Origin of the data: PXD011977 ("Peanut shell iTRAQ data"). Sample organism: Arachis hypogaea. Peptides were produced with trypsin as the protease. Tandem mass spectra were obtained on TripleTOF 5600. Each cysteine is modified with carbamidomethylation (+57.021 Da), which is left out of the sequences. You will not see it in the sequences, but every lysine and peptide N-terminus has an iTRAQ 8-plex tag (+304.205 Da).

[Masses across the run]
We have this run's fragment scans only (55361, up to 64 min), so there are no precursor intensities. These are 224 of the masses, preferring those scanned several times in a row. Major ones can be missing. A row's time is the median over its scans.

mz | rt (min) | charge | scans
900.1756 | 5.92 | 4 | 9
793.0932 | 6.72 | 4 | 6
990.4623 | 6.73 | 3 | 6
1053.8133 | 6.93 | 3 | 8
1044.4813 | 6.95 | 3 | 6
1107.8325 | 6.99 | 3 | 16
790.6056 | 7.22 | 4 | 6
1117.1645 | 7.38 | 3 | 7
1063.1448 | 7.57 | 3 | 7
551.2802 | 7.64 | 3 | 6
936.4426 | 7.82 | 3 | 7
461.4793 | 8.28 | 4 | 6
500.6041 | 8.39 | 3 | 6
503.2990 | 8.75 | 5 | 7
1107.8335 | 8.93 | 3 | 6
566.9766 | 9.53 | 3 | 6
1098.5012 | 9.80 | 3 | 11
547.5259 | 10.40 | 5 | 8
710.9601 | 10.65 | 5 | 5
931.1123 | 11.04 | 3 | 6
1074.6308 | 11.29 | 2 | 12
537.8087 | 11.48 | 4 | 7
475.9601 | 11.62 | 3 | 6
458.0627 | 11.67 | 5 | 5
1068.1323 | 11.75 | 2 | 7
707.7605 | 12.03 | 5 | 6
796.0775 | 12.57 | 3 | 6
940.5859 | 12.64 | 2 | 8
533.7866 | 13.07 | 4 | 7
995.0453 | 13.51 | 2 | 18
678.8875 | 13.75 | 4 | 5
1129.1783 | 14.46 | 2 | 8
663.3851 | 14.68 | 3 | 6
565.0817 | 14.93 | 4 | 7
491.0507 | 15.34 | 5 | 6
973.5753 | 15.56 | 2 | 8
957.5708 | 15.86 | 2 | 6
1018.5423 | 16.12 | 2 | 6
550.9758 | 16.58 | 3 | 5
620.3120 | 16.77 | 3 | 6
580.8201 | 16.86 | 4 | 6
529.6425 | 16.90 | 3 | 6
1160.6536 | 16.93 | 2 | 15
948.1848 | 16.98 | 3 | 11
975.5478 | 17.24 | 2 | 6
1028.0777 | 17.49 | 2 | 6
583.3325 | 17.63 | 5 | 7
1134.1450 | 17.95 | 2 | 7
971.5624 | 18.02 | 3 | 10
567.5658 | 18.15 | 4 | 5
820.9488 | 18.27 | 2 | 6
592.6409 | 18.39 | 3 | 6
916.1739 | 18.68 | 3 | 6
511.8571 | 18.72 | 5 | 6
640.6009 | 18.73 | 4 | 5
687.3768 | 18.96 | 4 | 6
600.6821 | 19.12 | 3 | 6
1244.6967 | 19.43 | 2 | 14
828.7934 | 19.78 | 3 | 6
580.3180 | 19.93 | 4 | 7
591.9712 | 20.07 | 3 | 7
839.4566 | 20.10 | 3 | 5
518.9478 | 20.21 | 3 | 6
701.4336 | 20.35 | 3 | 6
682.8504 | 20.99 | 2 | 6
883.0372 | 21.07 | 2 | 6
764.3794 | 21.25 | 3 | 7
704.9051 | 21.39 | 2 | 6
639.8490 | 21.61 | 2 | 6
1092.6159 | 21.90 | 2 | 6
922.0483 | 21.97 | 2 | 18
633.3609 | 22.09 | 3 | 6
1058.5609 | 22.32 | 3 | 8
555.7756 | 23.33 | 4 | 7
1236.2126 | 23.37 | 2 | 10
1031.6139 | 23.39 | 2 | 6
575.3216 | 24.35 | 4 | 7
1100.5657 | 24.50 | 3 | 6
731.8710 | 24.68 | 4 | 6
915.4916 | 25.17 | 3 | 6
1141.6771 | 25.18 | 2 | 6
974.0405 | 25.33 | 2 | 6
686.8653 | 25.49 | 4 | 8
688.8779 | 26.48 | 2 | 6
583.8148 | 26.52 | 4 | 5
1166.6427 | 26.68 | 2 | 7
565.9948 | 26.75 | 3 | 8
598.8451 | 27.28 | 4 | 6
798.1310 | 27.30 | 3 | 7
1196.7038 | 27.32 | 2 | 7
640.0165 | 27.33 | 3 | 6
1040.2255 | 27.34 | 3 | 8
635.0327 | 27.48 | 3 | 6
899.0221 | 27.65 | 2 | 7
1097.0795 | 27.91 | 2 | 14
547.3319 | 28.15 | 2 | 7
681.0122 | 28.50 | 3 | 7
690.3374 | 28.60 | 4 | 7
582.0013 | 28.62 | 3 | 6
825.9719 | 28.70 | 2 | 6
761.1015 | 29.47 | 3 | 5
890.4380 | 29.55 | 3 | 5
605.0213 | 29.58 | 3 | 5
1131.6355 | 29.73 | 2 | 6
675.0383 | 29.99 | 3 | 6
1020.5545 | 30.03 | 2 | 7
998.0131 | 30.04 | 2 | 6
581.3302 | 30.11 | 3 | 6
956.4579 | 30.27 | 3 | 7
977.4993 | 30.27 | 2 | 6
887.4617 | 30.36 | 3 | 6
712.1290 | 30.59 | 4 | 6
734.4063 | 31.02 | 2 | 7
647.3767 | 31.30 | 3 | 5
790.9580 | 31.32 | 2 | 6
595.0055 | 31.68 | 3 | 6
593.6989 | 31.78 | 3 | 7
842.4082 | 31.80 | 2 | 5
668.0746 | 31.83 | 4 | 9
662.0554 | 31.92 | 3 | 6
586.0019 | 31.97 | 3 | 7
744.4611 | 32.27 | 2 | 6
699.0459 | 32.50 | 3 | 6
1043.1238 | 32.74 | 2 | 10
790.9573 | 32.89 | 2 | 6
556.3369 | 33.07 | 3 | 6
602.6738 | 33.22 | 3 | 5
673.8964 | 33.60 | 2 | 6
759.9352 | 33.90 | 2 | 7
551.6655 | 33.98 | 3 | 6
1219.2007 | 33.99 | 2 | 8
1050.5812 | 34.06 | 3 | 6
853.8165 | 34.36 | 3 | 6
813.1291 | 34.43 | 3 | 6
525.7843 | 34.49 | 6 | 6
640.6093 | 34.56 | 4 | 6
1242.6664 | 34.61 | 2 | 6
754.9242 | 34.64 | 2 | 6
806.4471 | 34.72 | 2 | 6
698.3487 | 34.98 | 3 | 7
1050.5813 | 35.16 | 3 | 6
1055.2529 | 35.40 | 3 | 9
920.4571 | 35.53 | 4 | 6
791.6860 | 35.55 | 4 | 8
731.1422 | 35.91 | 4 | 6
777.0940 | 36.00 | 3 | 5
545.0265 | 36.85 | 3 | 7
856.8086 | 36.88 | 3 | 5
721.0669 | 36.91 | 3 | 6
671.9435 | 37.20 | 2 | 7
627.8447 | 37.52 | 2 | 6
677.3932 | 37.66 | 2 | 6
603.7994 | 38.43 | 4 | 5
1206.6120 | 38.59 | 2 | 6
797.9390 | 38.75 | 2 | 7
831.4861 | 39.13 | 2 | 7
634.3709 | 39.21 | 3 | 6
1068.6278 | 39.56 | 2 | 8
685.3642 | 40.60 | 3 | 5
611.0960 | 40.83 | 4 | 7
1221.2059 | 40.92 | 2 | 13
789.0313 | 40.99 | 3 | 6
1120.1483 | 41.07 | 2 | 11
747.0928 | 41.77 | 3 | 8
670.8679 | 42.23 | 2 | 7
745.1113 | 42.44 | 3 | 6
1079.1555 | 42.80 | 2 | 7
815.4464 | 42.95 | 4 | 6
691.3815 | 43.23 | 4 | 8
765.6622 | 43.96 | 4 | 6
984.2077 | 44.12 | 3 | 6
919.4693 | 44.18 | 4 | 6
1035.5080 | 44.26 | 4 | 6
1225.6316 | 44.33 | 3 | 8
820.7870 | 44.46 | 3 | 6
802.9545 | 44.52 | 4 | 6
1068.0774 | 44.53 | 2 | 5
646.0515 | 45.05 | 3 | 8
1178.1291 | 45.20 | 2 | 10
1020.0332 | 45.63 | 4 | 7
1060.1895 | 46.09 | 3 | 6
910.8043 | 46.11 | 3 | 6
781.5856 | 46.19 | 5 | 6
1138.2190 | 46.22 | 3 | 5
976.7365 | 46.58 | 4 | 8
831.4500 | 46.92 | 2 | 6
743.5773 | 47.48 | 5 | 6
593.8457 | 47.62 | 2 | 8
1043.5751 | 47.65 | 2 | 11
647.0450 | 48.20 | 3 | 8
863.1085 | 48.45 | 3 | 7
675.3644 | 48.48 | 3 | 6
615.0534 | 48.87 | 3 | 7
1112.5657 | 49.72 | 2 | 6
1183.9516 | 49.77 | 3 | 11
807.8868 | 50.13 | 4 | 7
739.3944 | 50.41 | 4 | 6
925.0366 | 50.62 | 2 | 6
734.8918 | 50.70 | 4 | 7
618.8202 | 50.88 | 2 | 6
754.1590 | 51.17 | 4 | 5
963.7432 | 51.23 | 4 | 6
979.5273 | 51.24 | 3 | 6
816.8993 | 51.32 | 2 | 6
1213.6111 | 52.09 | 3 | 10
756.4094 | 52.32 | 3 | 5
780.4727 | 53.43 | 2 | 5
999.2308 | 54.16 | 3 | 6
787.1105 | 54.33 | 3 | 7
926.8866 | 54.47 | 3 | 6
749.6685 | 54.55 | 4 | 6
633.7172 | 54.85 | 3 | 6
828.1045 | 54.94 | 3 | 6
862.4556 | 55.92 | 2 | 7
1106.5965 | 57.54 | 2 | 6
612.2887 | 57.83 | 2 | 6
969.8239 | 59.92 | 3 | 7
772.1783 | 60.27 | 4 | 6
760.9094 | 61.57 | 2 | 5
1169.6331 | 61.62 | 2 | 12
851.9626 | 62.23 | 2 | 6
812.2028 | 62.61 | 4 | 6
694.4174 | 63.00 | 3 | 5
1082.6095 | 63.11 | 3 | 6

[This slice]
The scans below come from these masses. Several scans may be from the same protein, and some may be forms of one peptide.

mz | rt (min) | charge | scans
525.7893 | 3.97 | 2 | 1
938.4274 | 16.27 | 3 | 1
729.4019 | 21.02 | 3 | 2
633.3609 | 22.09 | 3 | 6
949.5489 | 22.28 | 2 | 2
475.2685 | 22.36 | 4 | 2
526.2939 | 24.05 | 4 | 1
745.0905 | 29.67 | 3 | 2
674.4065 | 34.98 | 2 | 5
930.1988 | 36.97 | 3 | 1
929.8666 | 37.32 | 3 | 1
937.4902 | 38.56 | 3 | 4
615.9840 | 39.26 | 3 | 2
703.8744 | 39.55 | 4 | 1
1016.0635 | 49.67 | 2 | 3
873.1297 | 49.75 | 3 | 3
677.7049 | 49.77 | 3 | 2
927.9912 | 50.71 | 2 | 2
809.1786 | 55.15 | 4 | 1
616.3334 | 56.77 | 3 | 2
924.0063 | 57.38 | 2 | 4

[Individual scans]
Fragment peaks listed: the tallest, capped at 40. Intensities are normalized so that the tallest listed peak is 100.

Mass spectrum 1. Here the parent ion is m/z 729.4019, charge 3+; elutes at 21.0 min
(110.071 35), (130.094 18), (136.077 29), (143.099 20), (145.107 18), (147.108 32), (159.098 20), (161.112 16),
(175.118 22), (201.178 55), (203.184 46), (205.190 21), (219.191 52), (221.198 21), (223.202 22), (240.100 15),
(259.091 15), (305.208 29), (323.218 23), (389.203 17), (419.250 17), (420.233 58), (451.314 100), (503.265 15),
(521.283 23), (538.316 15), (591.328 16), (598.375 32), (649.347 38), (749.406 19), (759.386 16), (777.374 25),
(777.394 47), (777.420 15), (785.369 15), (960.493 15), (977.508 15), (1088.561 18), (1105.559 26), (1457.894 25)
Annotation:
- whole tag, 305.208
- b1, 420.233
- y1, 451.314
- b2-H2O, 503.265
- b2, 521.283
- y2, 598.375
- b3, 649.347
- b4-H2O, 759.386
- b4, 777.394
- b6-NH3, 960.493
- b6, 977.508
- b7-NH3, 1088.561
- b7, 1105.559
Top candidate: DTQQLSQIQNQFK
Conf.: near certain, 99%

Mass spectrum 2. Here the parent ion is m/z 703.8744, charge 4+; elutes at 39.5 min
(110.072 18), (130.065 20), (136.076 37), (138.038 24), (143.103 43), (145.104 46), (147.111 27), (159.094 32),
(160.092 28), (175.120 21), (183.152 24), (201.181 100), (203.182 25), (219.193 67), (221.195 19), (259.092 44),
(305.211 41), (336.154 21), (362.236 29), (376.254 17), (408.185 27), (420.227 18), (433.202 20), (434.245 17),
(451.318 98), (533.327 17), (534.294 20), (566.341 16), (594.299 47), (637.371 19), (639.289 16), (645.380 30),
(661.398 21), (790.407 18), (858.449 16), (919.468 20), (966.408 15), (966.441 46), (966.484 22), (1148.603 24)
Annotation: none made
Top candidate: no reliable match

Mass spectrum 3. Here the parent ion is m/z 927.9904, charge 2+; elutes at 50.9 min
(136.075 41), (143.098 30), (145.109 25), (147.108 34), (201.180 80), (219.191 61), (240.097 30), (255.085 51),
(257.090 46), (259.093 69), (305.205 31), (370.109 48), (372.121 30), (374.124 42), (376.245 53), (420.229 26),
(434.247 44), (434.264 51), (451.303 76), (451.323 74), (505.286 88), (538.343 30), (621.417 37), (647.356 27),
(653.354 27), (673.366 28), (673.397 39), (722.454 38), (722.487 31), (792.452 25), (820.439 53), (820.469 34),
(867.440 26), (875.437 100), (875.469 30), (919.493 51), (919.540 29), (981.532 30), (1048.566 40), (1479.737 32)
Annotation:
- Y immonium, 136.075
- b1, 376.245
- b3, 653.354
- y7, 875.437
- prec-NH3++, 919.493
- y12, 1479.737
Top candidate: AYNVLDLYYGFGR
Conf.: very likely, 90%

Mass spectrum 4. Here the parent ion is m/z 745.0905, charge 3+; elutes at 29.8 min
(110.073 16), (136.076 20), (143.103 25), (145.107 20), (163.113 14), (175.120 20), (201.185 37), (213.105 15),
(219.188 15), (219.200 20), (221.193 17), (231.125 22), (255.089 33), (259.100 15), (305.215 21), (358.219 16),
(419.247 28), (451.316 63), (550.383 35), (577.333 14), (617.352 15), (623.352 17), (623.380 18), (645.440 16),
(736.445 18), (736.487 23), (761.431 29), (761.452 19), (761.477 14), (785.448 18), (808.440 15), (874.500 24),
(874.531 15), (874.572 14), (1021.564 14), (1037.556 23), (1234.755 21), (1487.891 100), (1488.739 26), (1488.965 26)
Annotation:
- whole tag, 305.215
- y1, 451.316
- y2, 550.383
- b3, 577.333
- y4, 736.487
- b5, 761.452
- b6, 874.531
Top candidate: NGTLAIFTGGEESVVK via the M+3 peak
Conf.: very likely, 90%

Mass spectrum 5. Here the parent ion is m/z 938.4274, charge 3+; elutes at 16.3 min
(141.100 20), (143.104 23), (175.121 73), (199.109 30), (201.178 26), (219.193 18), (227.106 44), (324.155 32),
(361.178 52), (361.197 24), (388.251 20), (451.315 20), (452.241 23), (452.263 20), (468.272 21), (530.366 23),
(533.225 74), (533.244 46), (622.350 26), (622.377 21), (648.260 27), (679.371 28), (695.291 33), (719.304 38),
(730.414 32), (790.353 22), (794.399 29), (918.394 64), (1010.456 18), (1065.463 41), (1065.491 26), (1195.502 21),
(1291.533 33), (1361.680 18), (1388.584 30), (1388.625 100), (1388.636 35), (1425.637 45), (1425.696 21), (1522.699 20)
Annotation:
- y1, 175.121
- int. EPP, 324.155
- y3, 361.178
- b1, 452.241
- y5, 533.225
- b3, 622.350
- y6, 648.260
- b4, 679.371
- y7, 719.304
- b5, 794.399
- y10, 918.394
- y11, 1065.463
- y13, 1291.533
- y14, 1388.625
- b11, 1425.637
- b12, 1522.699
Top candidate: M(+15.99)GLGN(+0.98)SETQGEPPEFGAAADGDADR
Conf.: near certain, 98%

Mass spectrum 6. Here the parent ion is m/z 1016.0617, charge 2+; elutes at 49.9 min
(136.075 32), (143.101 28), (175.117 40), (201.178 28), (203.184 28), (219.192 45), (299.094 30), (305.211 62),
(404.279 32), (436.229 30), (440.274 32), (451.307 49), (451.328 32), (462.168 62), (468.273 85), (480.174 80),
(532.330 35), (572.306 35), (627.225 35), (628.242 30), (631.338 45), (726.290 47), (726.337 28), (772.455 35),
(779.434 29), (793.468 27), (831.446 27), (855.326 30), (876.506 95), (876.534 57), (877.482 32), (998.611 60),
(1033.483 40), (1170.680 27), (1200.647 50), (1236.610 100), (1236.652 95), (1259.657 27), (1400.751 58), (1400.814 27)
Annotation:
- Y immonium, 136.075
- y1, 175.117
- whole tag, 305.211
- a1, 440.274
- b1, 468.273
- y5, 572.306
- b2, 631.338
- b4, 831.446
- y9, 998.611
- y11, 1200.647
- b8, 1259.657
- y13, 1400.751
Top candidate: YYSLSDLLTVSNPVR
Conf.: very likely, 90%

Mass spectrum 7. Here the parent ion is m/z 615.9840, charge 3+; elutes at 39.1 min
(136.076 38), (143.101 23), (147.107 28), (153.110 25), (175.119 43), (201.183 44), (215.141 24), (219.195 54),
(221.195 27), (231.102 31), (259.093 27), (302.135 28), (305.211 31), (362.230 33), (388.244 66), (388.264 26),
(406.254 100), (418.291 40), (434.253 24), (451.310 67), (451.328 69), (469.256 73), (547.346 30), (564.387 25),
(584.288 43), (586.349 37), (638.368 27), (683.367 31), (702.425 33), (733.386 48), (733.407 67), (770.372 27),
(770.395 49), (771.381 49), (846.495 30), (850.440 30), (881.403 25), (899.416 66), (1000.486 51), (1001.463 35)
Annotation:
- y1, 175.119
- int. SVD, 302.135
- whole tag, 305.211
- b1, 406.254
- y3, 469.256
- y4, 584.288
- b3-H2O, 586.349
- b4, 733.407
- y6, 770.372
- b5, 846.495
- y7-H2O, 881.403
- y7, 899.416
- y8, 1000.486
Top candidate: TPTELTESVDFFR
Conf.: near certain, 99%

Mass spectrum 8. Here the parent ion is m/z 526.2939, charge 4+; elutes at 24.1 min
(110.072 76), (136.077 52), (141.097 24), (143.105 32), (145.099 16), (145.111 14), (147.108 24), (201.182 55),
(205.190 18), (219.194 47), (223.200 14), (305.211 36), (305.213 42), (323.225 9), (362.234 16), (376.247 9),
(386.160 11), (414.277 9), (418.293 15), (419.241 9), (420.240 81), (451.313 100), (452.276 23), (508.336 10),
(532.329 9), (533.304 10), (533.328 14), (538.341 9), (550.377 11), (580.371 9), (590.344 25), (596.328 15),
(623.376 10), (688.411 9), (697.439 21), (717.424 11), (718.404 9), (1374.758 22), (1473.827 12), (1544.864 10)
Annotation:
- H immonium, 110.072
- Y immonium, 136.077
- whole tag, 305.211
- b1, 420.240
- y1, 451.313
- b2, 533.328
- y2, 550.377
- b3, 590.344
Top candidate: DLGPGFYVNHFVK via the M+1 peak
Conf.: long shot, 25%
Other candidates: DLGPGFYVN(+0.98)HFVK [long shot, 20%]
Deamidation and a 13C precursor both add about 1 Da.

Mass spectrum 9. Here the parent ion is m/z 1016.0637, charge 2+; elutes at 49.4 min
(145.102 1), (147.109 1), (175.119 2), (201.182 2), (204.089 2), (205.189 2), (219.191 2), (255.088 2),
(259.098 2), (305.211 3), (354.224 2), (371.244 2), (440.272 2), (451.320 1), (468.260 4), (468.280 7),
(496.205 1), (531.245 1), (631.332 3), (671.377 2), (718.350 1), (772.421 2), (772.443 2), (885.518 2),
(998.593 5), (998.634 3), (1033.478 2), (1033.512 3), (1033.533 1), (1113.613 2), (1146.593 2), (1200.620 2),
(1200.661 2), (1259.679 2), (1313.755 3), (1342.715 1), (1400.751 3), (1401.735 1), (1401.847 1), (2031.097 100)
The same precursor as scan 6 and at about the same time. The peaks in common include scan 6's b1, b2, b8, y1, y9, y11 and y13.
Annotation:
- y1, 175.119
- whole tag, 305.211
- y3, 371.244
- y4-NH3, 468.260
- b1, 468.280
- b2, 631.332
- y6, 671.377
- y7, 772.421
- y8, 885.518
- y9, 998.593
- b6, 1033.512
- y10, 1113.613
- b7, 1146.593
- y11, 1200.661
- b8, 1259.679
- y12, 1313.755
- b9-H2O, 1342.715
- y13, 1400.751
- prec, 2031.097
Top candidate: YYSLSDLLTVSNPVR
Conf.: near certain, 99%

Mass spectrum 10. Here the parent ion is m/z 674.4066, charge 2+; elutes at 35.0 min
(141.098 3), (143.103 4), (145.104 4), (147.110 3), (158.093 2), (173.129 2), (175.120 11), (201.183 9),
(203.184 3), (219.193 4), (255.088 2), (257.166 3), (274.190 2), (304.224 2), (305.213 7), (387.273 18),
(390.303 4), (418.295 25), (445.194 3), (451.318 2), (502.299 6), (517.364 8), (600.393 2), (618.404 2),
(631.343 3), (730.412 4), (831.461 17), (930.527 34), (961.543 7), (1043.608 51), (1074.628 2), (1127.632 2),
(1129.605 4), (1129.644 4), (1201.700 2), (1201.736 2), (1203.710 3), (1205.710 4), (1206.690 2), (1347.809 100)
Annotation:
- y1-NH3, 158.093
- y1, 175.120
- y2-NH3, 257.166
- y2, 274.190
- whole tag, 305.213
- y3, 387.273
- a1, 390.303
- b1, 418.295
- int. TVED, 445.194
- y4, 502.299
- b2, 517.364
- b3-H2O, 600.393
- b3, 618.404
- y5, 631.343
- y6, 730.412
- y7, 831.461
- y8, 930.527
- b6, 961.543
- b7, 1074.628
- prec, 1347.809
Top candidate: LVTVEDIVR
Conf.: near certain, 99%

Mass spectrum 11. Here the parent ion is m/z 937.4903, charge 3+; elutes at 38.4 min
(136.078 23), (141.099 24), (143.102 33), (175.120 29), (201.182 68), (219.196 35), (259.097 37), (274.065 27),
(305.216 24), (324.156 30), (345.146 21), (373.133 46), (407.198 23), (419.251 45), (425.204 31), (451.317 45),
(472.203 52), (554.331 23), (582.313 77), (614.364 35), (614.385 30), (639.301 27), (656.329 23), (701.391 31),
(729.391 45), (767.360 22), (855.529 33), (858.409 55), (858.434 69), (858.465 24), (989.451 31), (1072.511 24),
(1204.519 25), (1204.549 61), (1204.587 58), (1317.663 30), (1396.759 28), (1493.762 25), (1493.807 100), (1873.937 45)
Annotation:
- Y immonium, 136.078
- int. PPE, 324.156
- b2, 419.251
- int. PPET, 425.204
- y1, 451.317
- a3, 554.331
- b3, 582.313
- y2, 614.385
- int. PPETVD, 639.301
- a4, 701.391
- b4, 729.391
- y4, 855.529
- b5, 858.434
- b6, 989.451
- b7-H2O, 1072.511
- b8, 1204.549
- b9, 1317.663
- y9, 1396.759
- b11-H2O, 1493.762
- y10, 1493.807
Top candidate: GGYFEMTNIPPETVDQIYK
Conf.: near certain, 99%

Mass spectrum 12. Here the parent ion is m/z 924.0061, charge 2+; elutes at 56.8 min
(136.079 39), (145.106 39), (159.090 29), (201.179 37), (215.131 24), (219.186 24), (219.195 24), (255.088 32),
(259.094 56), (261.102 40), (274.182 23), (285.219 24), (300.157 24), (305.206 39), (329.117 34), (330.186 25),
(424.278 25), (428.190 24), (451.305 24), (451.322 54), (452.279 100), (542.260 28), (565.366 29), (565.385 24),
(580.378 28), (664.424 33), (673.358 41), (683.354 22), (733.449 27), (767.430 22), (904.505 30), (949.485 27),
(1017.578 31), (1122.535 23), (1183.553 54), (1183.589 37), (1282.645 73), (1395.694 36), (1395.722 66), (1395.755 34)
Annotation:
- y2, 274.182
- b1, 452.279
- b2, 565.366
- b3, 664.424
- y7, 673.358
- b4-H2O, 733.449
- y9, 949.485
- y11, 1183.589
- y12, 1282.645
- y13, 1395.722
Top candidate: FIVSFFEGGVGEVR
Conf.: very likely, 90%

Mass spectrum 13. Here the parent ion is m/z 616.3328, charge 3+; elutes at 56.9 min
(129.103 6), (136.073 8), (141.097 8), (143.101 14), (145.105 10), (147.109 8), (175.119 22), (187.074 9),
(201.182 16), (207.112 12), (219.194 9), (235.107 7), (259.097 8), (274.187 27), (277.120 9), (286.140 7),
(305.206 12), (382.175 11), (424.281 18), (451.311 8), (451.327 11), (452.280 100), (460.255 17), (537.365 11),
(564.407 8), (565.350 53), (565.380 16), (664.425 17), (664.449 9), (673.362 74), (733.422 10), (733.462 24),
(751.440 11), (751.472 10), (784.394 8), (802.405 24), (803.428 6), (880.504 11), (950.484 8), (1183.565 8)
The same neutral mass as scan 12, at another charge and at about the same time. Recurring here: scan 12's b1, b3, y2, y7 and y11.
Annotation:
- y1, 175.119
- int. SF-CO, 207.112
- int. SF, 235.107
- y2, 274.187
- int. FE, 277.120
- int. VGE, 286.140
- int. SFF, 382.175
- a1, 424.281
- b1, 452.280
- y4, 460.255
- a2, 537.365
- b3, 664.425
- y7, 673.362
- b4-H2O, 733.462
- b4, 751.472
- y8-H2O, 784.394
- y8, 802.405
- y11, 1183.565
Top candidate: FIVSFFEGGVGEVR
Conf.: near certain, 99%

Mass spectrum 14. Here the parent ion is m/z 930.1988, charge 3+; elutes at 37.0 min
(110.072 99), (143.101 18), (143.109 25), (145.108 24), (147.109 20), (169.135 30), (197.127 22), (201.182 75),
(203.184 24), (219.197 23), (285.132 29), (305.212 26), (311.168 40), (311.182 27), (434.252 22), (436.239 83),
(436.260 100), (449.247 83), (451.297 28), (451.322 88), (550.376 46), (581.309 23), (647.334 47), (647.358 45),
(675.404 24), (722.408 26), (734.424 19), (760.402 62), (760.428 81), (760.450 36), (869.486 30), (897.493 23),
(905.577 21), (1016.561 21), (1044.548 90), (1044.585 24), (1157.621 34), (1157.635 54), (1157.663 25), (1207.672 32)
Annotation:
- H immonium, 110.072
- int. PV, 197.127
- int. HF, 285.132
- whole tag, 305.212
- int. PVN, 311.168
- b1, 436.260
- b5++, 449.247
- y1, 451.322
- y2, 550.376
- b3, 647.358
- b4, 760.428
- a5, 869.486
- b5, 897.493
- y6, 905.577
- a6, 1016.561
- b6, 1044.548
- b7, 1157.635
- y9, 1207.672
Top candidate: MPNIHFLPVNISNTGGQIVK via the M+1 peak
Conf.: likely, 75%
Other candidates: MPNIHFLPVN(+0.98)ISNTGGQIVK [long shot, 15%]
Deamidation and a 13C precursor both add about 1 Da.

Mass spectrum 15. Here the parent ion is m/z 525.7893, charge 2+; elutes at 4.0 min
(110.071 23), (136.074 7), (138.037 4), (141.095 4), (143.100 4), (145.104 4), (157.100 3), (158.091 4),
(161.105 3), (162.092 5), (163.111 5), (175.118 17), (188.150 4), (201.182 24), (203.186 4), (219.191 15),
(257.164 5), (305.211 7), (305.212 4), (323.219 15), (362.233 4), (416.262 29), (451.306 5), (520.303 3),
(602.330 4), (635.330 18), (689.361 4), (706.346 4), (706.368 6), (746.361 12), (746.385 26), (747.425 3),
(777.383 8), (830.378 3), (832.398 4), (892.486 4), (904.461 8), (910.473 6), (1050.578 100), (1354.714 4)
Annotation:
- y1-NH3, 158.091
- y1, 175.118
- y2-NH3, 257.164
- whole tag, 305.212
- b1, 362.233
- y4, 416.262
- b3, 520.303
- y6, 602.330
- b4, 635.330
- y7, 689.361
- b5, 706.368
- prec, 1050.578
Top candidate: GSADAAVR
Conf.: near certain, 99%

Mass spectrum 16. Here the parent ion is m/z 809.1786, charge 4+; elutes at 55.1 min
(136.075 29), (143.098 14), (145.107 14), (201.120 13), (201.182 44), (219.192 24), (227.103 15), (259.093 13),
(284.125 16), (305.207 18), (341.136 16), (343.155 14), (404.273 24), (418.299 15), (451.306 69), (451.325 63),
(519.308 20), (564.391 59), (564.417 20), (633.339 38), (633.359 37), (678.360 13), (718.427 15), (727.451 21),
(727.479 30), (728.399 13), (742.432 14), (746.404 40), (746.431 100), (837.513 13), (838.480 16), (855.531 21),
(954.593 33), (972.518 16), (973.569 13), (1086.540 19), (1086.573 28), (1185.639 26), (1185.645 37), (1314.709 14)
Annotation:
- Y immonium, 136.075
- int. PE, 227.103
- b1, 404.273
- y1, 451.325
- b2, 519.308
- y2, 564.391
- b3, 633.359
- y3, 727.479
- b4, 746.431
- y4-H2O, 837.513
- y4, 855.531
- y5, 954.593
- b6, 972.518
- b7, 1086.573
- b8, 1185.639
- b9, 1314.709
Top candidate: VDNLPENVEATTDVTYDVVQYLK
Conf.: near certain, 99%

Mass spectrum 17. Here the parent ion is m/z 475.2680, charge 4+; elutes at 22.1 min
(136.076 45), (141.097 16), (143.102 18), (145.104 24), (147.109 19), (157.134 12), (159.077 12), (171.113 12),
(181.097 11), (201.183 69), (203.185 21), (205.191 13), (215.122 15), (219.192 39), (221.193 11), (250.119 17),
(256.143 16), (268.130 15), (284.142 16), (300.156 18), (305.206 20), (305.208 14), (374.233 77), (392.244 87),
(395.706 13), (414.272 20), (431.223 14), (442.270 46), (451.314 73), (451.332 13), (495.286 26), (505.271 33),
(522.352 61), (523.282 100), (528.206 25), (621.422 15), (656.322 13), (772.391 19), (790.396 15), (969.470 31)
Annotation:
- int. ALD, 300.156
- whole tag, 305.208
- b1, 392.244
- y1, 451.314
- a2, 495.286
- b2-H2O, 505.271
- y2, 522.352
- b2, 523.282
- y3, 621.422
- b5-H2O, 790.396
Top candidate: SMPTSAALDVVAK
Conf.: very likely, 90%

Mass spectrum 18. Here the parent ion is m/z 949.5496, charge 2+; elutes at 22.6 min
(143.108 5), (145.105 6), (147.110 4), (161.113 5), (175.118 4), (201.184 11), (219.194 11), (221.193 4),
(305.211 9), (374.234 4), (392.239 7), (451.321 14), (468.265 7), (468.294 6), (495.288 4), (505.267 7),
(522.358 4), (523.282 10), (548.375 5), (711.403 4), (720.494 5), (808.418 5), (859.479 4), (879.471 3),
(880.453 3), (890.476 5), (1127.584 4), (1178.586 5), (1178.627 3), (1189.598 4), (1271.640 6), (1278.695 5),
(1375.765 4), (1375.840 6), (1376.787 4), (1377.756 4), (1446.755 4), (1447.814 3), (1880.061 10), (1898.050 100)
The same neutral mass as scan 17, at another charge and at about the same time. Recurring here: scan 17's b1, b2, y1 and y2.
Annotation:
- whole tag, 305.211
- b1, 392.239
- y1, 451.321
- a2, 495.288
- b2-H2O, 505.267
- y2, 522.358
- b2, 523.282
- y4, 720.494
- b5, 808.418
- b6, 879.471
- b9, 1178.586
Top candidate: SMPTSAALDVVAK
Conf.: near certain, 99%

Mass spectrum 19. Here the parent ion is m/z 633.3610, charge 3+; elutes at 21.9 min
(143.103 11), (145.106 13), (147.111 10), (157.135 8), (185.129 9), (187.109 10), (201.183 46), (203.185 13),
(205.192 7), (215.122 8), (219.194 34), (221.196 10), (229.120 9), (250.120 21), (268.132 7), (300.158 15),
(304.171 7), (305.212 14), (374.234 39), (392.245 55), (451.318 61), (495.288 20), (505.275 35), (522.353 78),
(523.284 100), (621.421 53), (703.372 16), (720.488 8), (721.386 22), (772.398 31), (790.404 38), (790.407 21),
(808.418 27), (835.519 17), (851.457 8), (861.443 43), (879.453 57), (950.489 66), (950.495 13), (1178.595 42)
Same neutral mass as scan 17, in a different charge state and at about the same time. Recurring here: that scan's b1, b2, y1, y2 and y3.
Annotation:
- int. AL-CO, 157.135
- int. AL, 185.129
- int. LD, 229.120
- whole tag, 305.212
- b1, 392.245
- y1, 451.318
- a2, 495.288
- b2-H2O, 505.275
- y2, 522.353
- b2, 523.284
- y3, 621.421
- b4-H2O, 703.372
- y4, 720.488
- b4, 721.386
- b5-H2O, 790.407
- b5, 808.418
- y5, 835.519
- a6, 851.457
- b6-H2O, 861.443
- b6, 879.453
- b7, 950.489
- b9, 1178.595
Top candidate: SMPTSAALDVVAK
Conf.: near certain, 99%

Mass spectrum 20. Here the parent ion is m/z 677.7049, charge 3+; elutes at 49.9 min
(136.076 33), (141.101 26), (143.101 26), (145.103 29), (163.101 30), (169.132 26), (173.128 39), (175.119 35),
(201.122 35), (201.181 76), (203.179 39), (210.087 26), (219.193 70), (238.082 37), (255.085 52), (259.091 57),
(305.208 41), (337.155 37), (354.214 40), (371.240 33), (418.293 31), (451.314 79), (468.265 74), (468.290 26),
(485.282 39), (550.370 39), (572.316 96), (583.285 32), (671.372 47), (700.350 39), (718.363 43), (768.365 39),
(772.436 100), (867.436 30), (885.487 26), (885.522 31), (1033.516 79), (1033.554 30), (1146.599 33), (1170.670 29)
The same neutral mass as scan 9, in a different charge state. Recurring here: that scan's b6, b7, y1, y3, y6, y7 and y8.
Annotation:
- Y immonium, 136.076
- int. SL-CO, 173.128
- y1, 175.119
- int. SL, 201.122
- y3-NH3, 354.214
- y3, 371.240
- y4-NH3, 468.265
- y4, 485.282
- y5, 572.316
- y6, 671.372
- b3-H2O, 700.350
- b3, 718.363
- y7, 772.436
- y8, 885.522
- b6, 1033.516
- b7, 1146.599
Top candidate: YYSLSDLLTVSNPVR
Conf.: near certain, 99%

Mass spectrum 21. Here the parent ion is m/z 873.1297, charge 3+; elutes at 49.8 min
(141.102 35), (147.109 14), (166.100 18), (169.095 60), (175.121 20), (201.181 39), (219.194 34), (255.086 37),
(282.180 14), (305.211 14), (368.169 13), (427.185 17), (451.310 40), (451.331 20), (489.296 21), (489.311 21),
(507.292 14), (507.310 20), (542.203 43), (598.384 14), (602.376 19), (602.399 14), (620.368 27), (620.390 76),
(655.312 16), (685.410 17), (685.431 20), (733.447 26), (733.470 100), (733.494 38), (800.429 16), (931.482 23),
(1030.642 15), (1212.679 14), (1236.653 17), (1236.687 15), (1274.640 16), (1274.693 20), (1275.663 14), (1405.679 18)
Annotation:
- int. LPA, 282.180
- whole tag, 305.211
- y1, 451.310
- b2-H2O, 489.296
- b2, 507.310
- y2, 598.384
- b3-H2O, 602.376
- b3, 620.390
- y3, 685.410
- b4, 733.470
- y5, 931.482
- y8, 1212.679
- b9, 1274.693
Top candidate: TTILPAEEDMPAIMDSFK
Conf.: near certain, 99%

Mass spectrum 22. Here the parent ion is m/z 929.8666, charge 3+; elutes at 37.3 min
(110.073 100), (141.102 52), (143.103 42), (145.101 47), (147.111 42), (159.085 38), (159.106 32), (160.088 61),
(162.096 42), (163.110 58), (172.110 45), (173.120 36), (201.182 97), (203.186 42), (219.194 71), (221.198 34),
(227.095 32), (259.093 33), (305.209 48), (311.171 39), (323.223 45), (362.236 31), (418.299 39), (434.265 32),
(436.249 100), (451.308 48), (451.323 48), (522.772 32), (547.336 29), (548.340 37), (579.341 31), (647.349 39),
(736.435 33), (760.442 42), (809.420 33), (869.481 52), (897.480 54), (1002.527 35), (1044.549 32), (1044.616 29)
Annotation:
- H immonium, 110.073
- whole tag, 305.209
- int. PVN, 311.171
- b1, 436.249
- y1, 451.323
- b3, 647.349
- b4, 760.442
- b5, 897.480
- b6, 1044.549
Top candidate: MPNIHFLPVNISNTGGQIVK
Conf.: very likely, 90%

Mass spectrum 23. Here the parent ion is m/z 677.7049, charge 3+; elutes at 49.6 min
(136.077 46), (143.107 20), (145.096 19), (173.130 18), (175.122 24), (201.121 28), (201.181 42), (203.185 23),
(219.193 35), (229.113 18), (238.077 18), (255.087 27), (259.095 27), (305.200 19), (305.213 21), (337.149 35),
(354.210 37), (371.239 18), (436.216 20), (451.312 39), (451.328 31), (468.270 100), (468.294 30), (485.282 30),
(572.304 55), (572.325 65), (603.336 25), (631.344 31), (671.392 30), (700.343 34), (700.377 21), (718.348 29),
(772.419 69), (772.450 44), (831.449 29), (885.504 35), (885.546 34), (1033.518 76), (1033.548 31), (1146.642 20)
The same precursor as scan 20 and at about the same time. The peaks in common include that scan's b6, y1, y3, y4, y5, y7 and y8.
Annotation:
- Y immonium, 136.077
- int. SL-CO, 173.130
- y1, 175.122
- int. SL, 201.121
- whole tag, 305.213
- y3-NH3, 354.210
- y3, 371.239
- b1, 468.270
- y4, 485.282
- y5, 572.325
- a2, 603.336
- b2, 631.344
- y6, 671.392
- y7, 772.419
- b4, 831.449
- y8, 885.504
- b6, 1033.518
Top candidate: YYSLSDLLTVSNPVR
Conf.: near certain, 99%

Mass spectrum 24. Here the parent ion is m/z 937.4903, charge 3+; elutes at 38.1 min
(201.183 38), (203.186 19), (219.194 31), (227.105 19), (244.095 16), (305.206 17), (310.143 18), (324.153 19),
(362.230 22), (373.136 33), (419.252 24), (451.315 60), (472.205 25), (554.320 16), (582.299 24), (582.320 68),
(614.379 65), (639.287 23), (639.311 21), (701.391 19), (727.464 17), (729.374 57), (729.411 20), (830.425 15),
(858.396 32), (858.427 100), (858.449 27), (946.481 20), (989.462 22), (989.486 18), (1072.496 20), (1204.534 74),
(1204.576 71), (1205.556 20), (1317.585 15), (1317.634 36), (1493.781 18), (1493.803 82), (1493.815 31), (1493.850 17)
Same precursor as scan 11 and at about the same time. The peaks in common include scan 11's b2, b3, b5, b6, b8, y1, y2 and y10.
Annotation:
- int. PPE, 324.153
- b1, 362.230
- b2, 419.252
- y1, 451.315
- a3, 554.320
- b3, 582.320
- y2, 614.379
- a4, 701.391
- y3, 727.464
- b4, 729.374
- a5, 830.425
- b5, 858.427
- b6, 989.462
- b7-H2O, 1072.496
- b8, 1204.576
- b9, 1317.634
- y10, 1493.815
Top candidate: GGYFEMTNIPPETVDQIYK
Conf.: near certain, 99%

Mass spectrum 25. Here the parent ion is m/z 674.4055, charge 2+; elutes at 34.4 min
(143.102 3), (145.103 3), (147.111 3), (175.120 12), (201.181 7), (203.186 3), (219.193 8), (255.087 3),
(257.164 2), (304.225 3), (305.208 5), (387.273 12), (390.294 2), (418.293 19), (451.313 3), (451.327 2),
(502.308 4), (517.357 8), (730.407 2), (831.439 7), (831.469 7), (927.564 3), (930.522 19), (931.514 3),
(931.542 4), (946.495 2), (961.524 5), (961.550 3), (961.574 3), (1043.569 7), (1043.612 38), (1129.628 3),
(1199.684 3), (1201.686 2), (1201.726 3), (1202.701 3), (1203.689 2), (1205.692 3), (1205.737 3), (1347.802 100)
The same precursor as scan 10. The peaks in common include that scan's b2, b6, y1, y3, y4, y6, y7 and y8.
Annotation:
- y1, 175.120
- y2-NH3, 257.164
- y3, 387.273
- b1, 418.293
- y4, 502.308
- b2, 517.357
- y6, 730.407
- y7, 831.469
- y8, 930.522
- b6, 961.550
Top candidate: LVTVEDIVR
Conf.: near certain, 99%

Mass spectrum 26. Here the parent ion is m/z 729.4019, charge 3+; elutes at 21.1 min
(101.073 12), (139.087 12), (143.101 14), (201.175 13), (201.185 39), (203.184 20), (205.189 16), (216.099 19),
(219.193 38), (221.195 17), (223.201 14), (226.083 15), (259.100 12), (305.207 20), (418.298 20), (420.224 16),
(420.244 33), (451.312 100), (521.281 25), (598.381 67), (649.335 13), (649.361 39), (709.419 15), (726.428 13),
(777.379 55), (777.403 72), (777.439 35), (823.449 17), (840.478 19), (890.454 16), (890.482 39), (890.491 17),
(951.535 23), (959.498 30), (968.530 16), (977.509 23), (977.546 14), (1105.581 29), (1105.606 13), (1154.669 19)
The same precursor as scan 1 and at about the same time. Shared peaks include scan 1's b1, b2, b3, b4, b6, b7, y1 and y2.
Annotation:
- whole tag, 305.207
- b1, 420.244
- y1, 451.312
- b2, 521.281
- y2, 598.381
- b3, 649.335
- y3-NH3, 709.419
- y3, 726.428
- b4, 777.403
- y4-NH3, 823.449
- y4, 840.478
- b5, 890.491
- y5-NH3, 951.535
- b6-H2O, 959.498
- y5, 968.530
- b6, 977.509
- b7, 1105.581
Top candidate: DTQQLSQIQNQFK
Conf.: near certain, 99%

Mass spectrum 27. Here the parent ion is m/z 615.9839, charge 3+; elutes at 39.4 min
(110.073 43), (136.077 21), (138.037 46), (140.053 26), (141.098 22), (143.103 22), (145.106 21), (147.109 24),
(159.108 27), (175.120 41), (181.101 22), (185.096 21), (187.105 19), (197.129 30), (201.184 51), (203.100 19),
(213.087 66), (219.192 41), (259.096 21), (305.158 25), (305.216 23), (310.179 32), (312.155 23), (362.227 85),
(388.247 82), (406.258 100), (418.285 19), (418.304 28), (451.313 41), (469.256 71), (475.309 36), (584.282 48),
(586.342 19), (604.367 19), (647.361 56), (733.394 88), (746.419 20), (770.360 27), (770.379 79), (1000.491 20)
The same precursor as scan 7 and at about the same time. Recurring here: that scan's b1, b4, y1, y3, y4, y6 and y8.
Annotation:
- y1, 175.120
- y2-NH3, 305.158
- b1, 406.258
- y3, 469.256
- a2, 475.309
- y4, 584.282
- b3-H2O, 586.342
- b3, 604.367
- b4, 733.394
- y6, 770.379
- y8, 1000.491
Top candidate: TPTELTESVDFFR
Conf.: near certain, 99%

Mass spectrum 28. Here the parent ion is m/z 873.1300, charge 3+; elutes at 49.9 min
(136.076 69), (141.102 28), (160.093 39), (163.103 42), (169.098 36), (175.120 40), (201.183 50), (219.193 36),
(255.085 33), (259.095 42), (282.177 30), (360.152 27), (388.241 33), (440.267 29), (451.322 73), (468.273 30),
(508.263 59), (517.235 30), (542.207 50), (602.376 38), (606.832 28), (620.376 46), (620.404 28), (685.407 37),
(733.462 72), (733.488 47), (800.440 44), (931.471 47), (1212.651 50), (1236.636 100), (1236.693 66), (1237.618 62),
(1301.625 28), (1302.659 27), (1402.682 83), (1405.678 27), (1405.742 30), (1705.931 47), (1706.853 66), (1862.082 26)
Same precursor as scan 21 and at about the same time. The peaks in common include scan 21's b3, y3 and y5.
Annotation:
- y1, 451.322
- int. PAEED, 542.207
- b3-H2O, 602.376
- y8++, 606.832
- b3, 620.404
- y3, 685.407
- b4, 733.488
- y4, 800.440
- y5, 931.471
- y8, 1212.651
- b10, 1405.742
Top candidate: TTILPAEEDMPAIMDSFK
Conf.: very likely, 90%

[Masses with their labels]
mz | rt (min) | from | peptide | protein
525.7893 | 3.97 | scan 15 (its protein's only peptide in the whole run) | GSADAAVR | Protein ROOT HAIR DEFECTIVE 3 homolog (A0A444ZDK8) (rests on one peptide)
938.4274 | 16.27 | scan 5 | M(+15.99)GLGN(+0.98)SETQGEPPEFGAAADGDADR | phosphoglucomutase (alpha-D-glucose-1,6-bisphosphate-dependent) (A0A444Z2W0)
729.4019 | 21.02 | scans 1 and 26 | DTQQLSQIQNQFK | FAS1 domain-containing protein (A0A444Y647)
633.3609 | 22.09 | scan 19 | SMPTSAALDVVAK | phosphoglucomutase (alpha-D-glucose-1,6-bisphosphate-dependent) (A0A444Z2W0)
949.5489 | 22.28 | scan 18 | SMPTSAALDVVAK | phosphoglucomutase (alpha-D-glucose-1,6-bisphosphate-dependent) (A0A444Z2W0)
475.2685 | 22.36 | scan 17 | SMPTSAALDVVAK | phosphoglucomutase (alpha-D-glucose-1,6-bisphosphate-dependent) (A0A444Z2W0)
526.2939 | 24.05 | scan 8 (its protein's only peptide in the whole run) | DLGPGFYVNHFVK via the M+1 peak (only a guess) | 3-hydroxyisobutyrate dehydrogenase-like 1, mitochondrial (A0A445DY80), if the peptide is right (rests on one peptide)
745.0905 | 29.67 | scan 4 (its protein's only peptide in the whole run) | NGTLAIFTGGEESVVK via the M+3 peak | 3-hydroxyisobutyrate dehydrogenase-like 1, mitochondrial (A0A445DY80) (rests on one peptide)
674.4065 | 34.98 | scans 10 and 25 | LVTVEDIVR | phosphoglucomutase (alpha-D-glucose-1,6-bisphosphate-dependent) (A0A444Z2W0)
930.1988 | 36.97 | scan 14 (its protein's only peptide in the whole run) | MPNIHFLPVNISNTGGQIVK via the M+1 peak (uncertain) | Uricase (A0A445AJQ0) (rests on one peptide)
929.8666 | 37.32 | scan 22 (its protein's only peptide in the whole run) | MPNIHFLPVNISNTGGQIVK | Uricase (A0A445AJQ0) (rests on one peptide)
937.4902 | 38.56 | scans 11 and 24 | GGYFEMTNIPPETVDQIYK | Aminotransferase class I/classII large domain-containing protein (A0A444Z767)
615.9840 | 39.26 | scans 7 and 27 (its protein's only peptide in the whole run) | TPTELTESVDFFR | Chalcone-flavonone isomerase family protein (A0A444XU33) (rests on one peptide)
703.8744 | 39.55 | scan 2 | not assigned | -
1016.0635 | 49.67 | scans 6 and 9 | YYSLSDLLTVSNPVR | FAS1 domain-containing protein (A0A444Y647)
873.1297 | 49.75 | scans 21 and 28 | TTILPAEEDMPAIMDSFK | Aminotransferase class I/classII large domain-containing protein (A0A444Z767)
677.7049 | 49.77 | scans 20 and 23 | YYSLSDLLTVSNPVR | FAS1 domain-containing protein (A0A444Y647)
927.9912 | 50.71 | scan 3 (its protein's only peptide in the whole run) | AYNVLDLYYGFGR | Thioredoxin domain-containing protein (A0A445AR79) (rests on one peptide)
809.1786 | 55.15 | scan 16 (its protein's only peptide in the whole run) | VDNLPENVEATTDVTYDVVQYLK | Glycosyltransferase (A0A444ZVQ8) (rests on one peptide)
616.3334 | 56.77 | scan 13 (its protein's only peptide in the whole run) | FIVSFFEGGVGEVR | SMP-30/Gluconolactonase/LRE-like region domain-containing protein (A0A444XHY4) (rests on one peptide)
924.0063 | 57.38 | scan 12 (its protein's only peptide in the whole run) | FIVSFFEGGVGEVR | SMP-30/Gluconolactonase/LRE-like region domain-containing protein (A0A444XHY4) (rests on one peptide)

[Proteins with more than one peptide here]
- Scans 1, 6, 9, 20, 23 and 26: 2 peptides of FAS1 domain-containing protein (Ahy_B08g093421, A0A444Y647). These scans cover residues 54-66 and 110-124 of its 247 residues.
- Scans 5, 10, 17, 18, 19 and 25: 3 peptides of phosphoglucomutase (alpha-D-glucose-1,6-bisphosphate-dependent) (Ahy_A05g022320, A0A444Z2W0). These scans cover residues 281-305, 345-357 and 425-433 of its 582 residues.
- Scans 11, 21, 24 and 28: 2 peptides of Aminotransferase class I/classII large domain-containing protein (Ahy_A05g025185, A0A444Z767). These scans cover residues 301-319 and 445-462 of its 481 residues.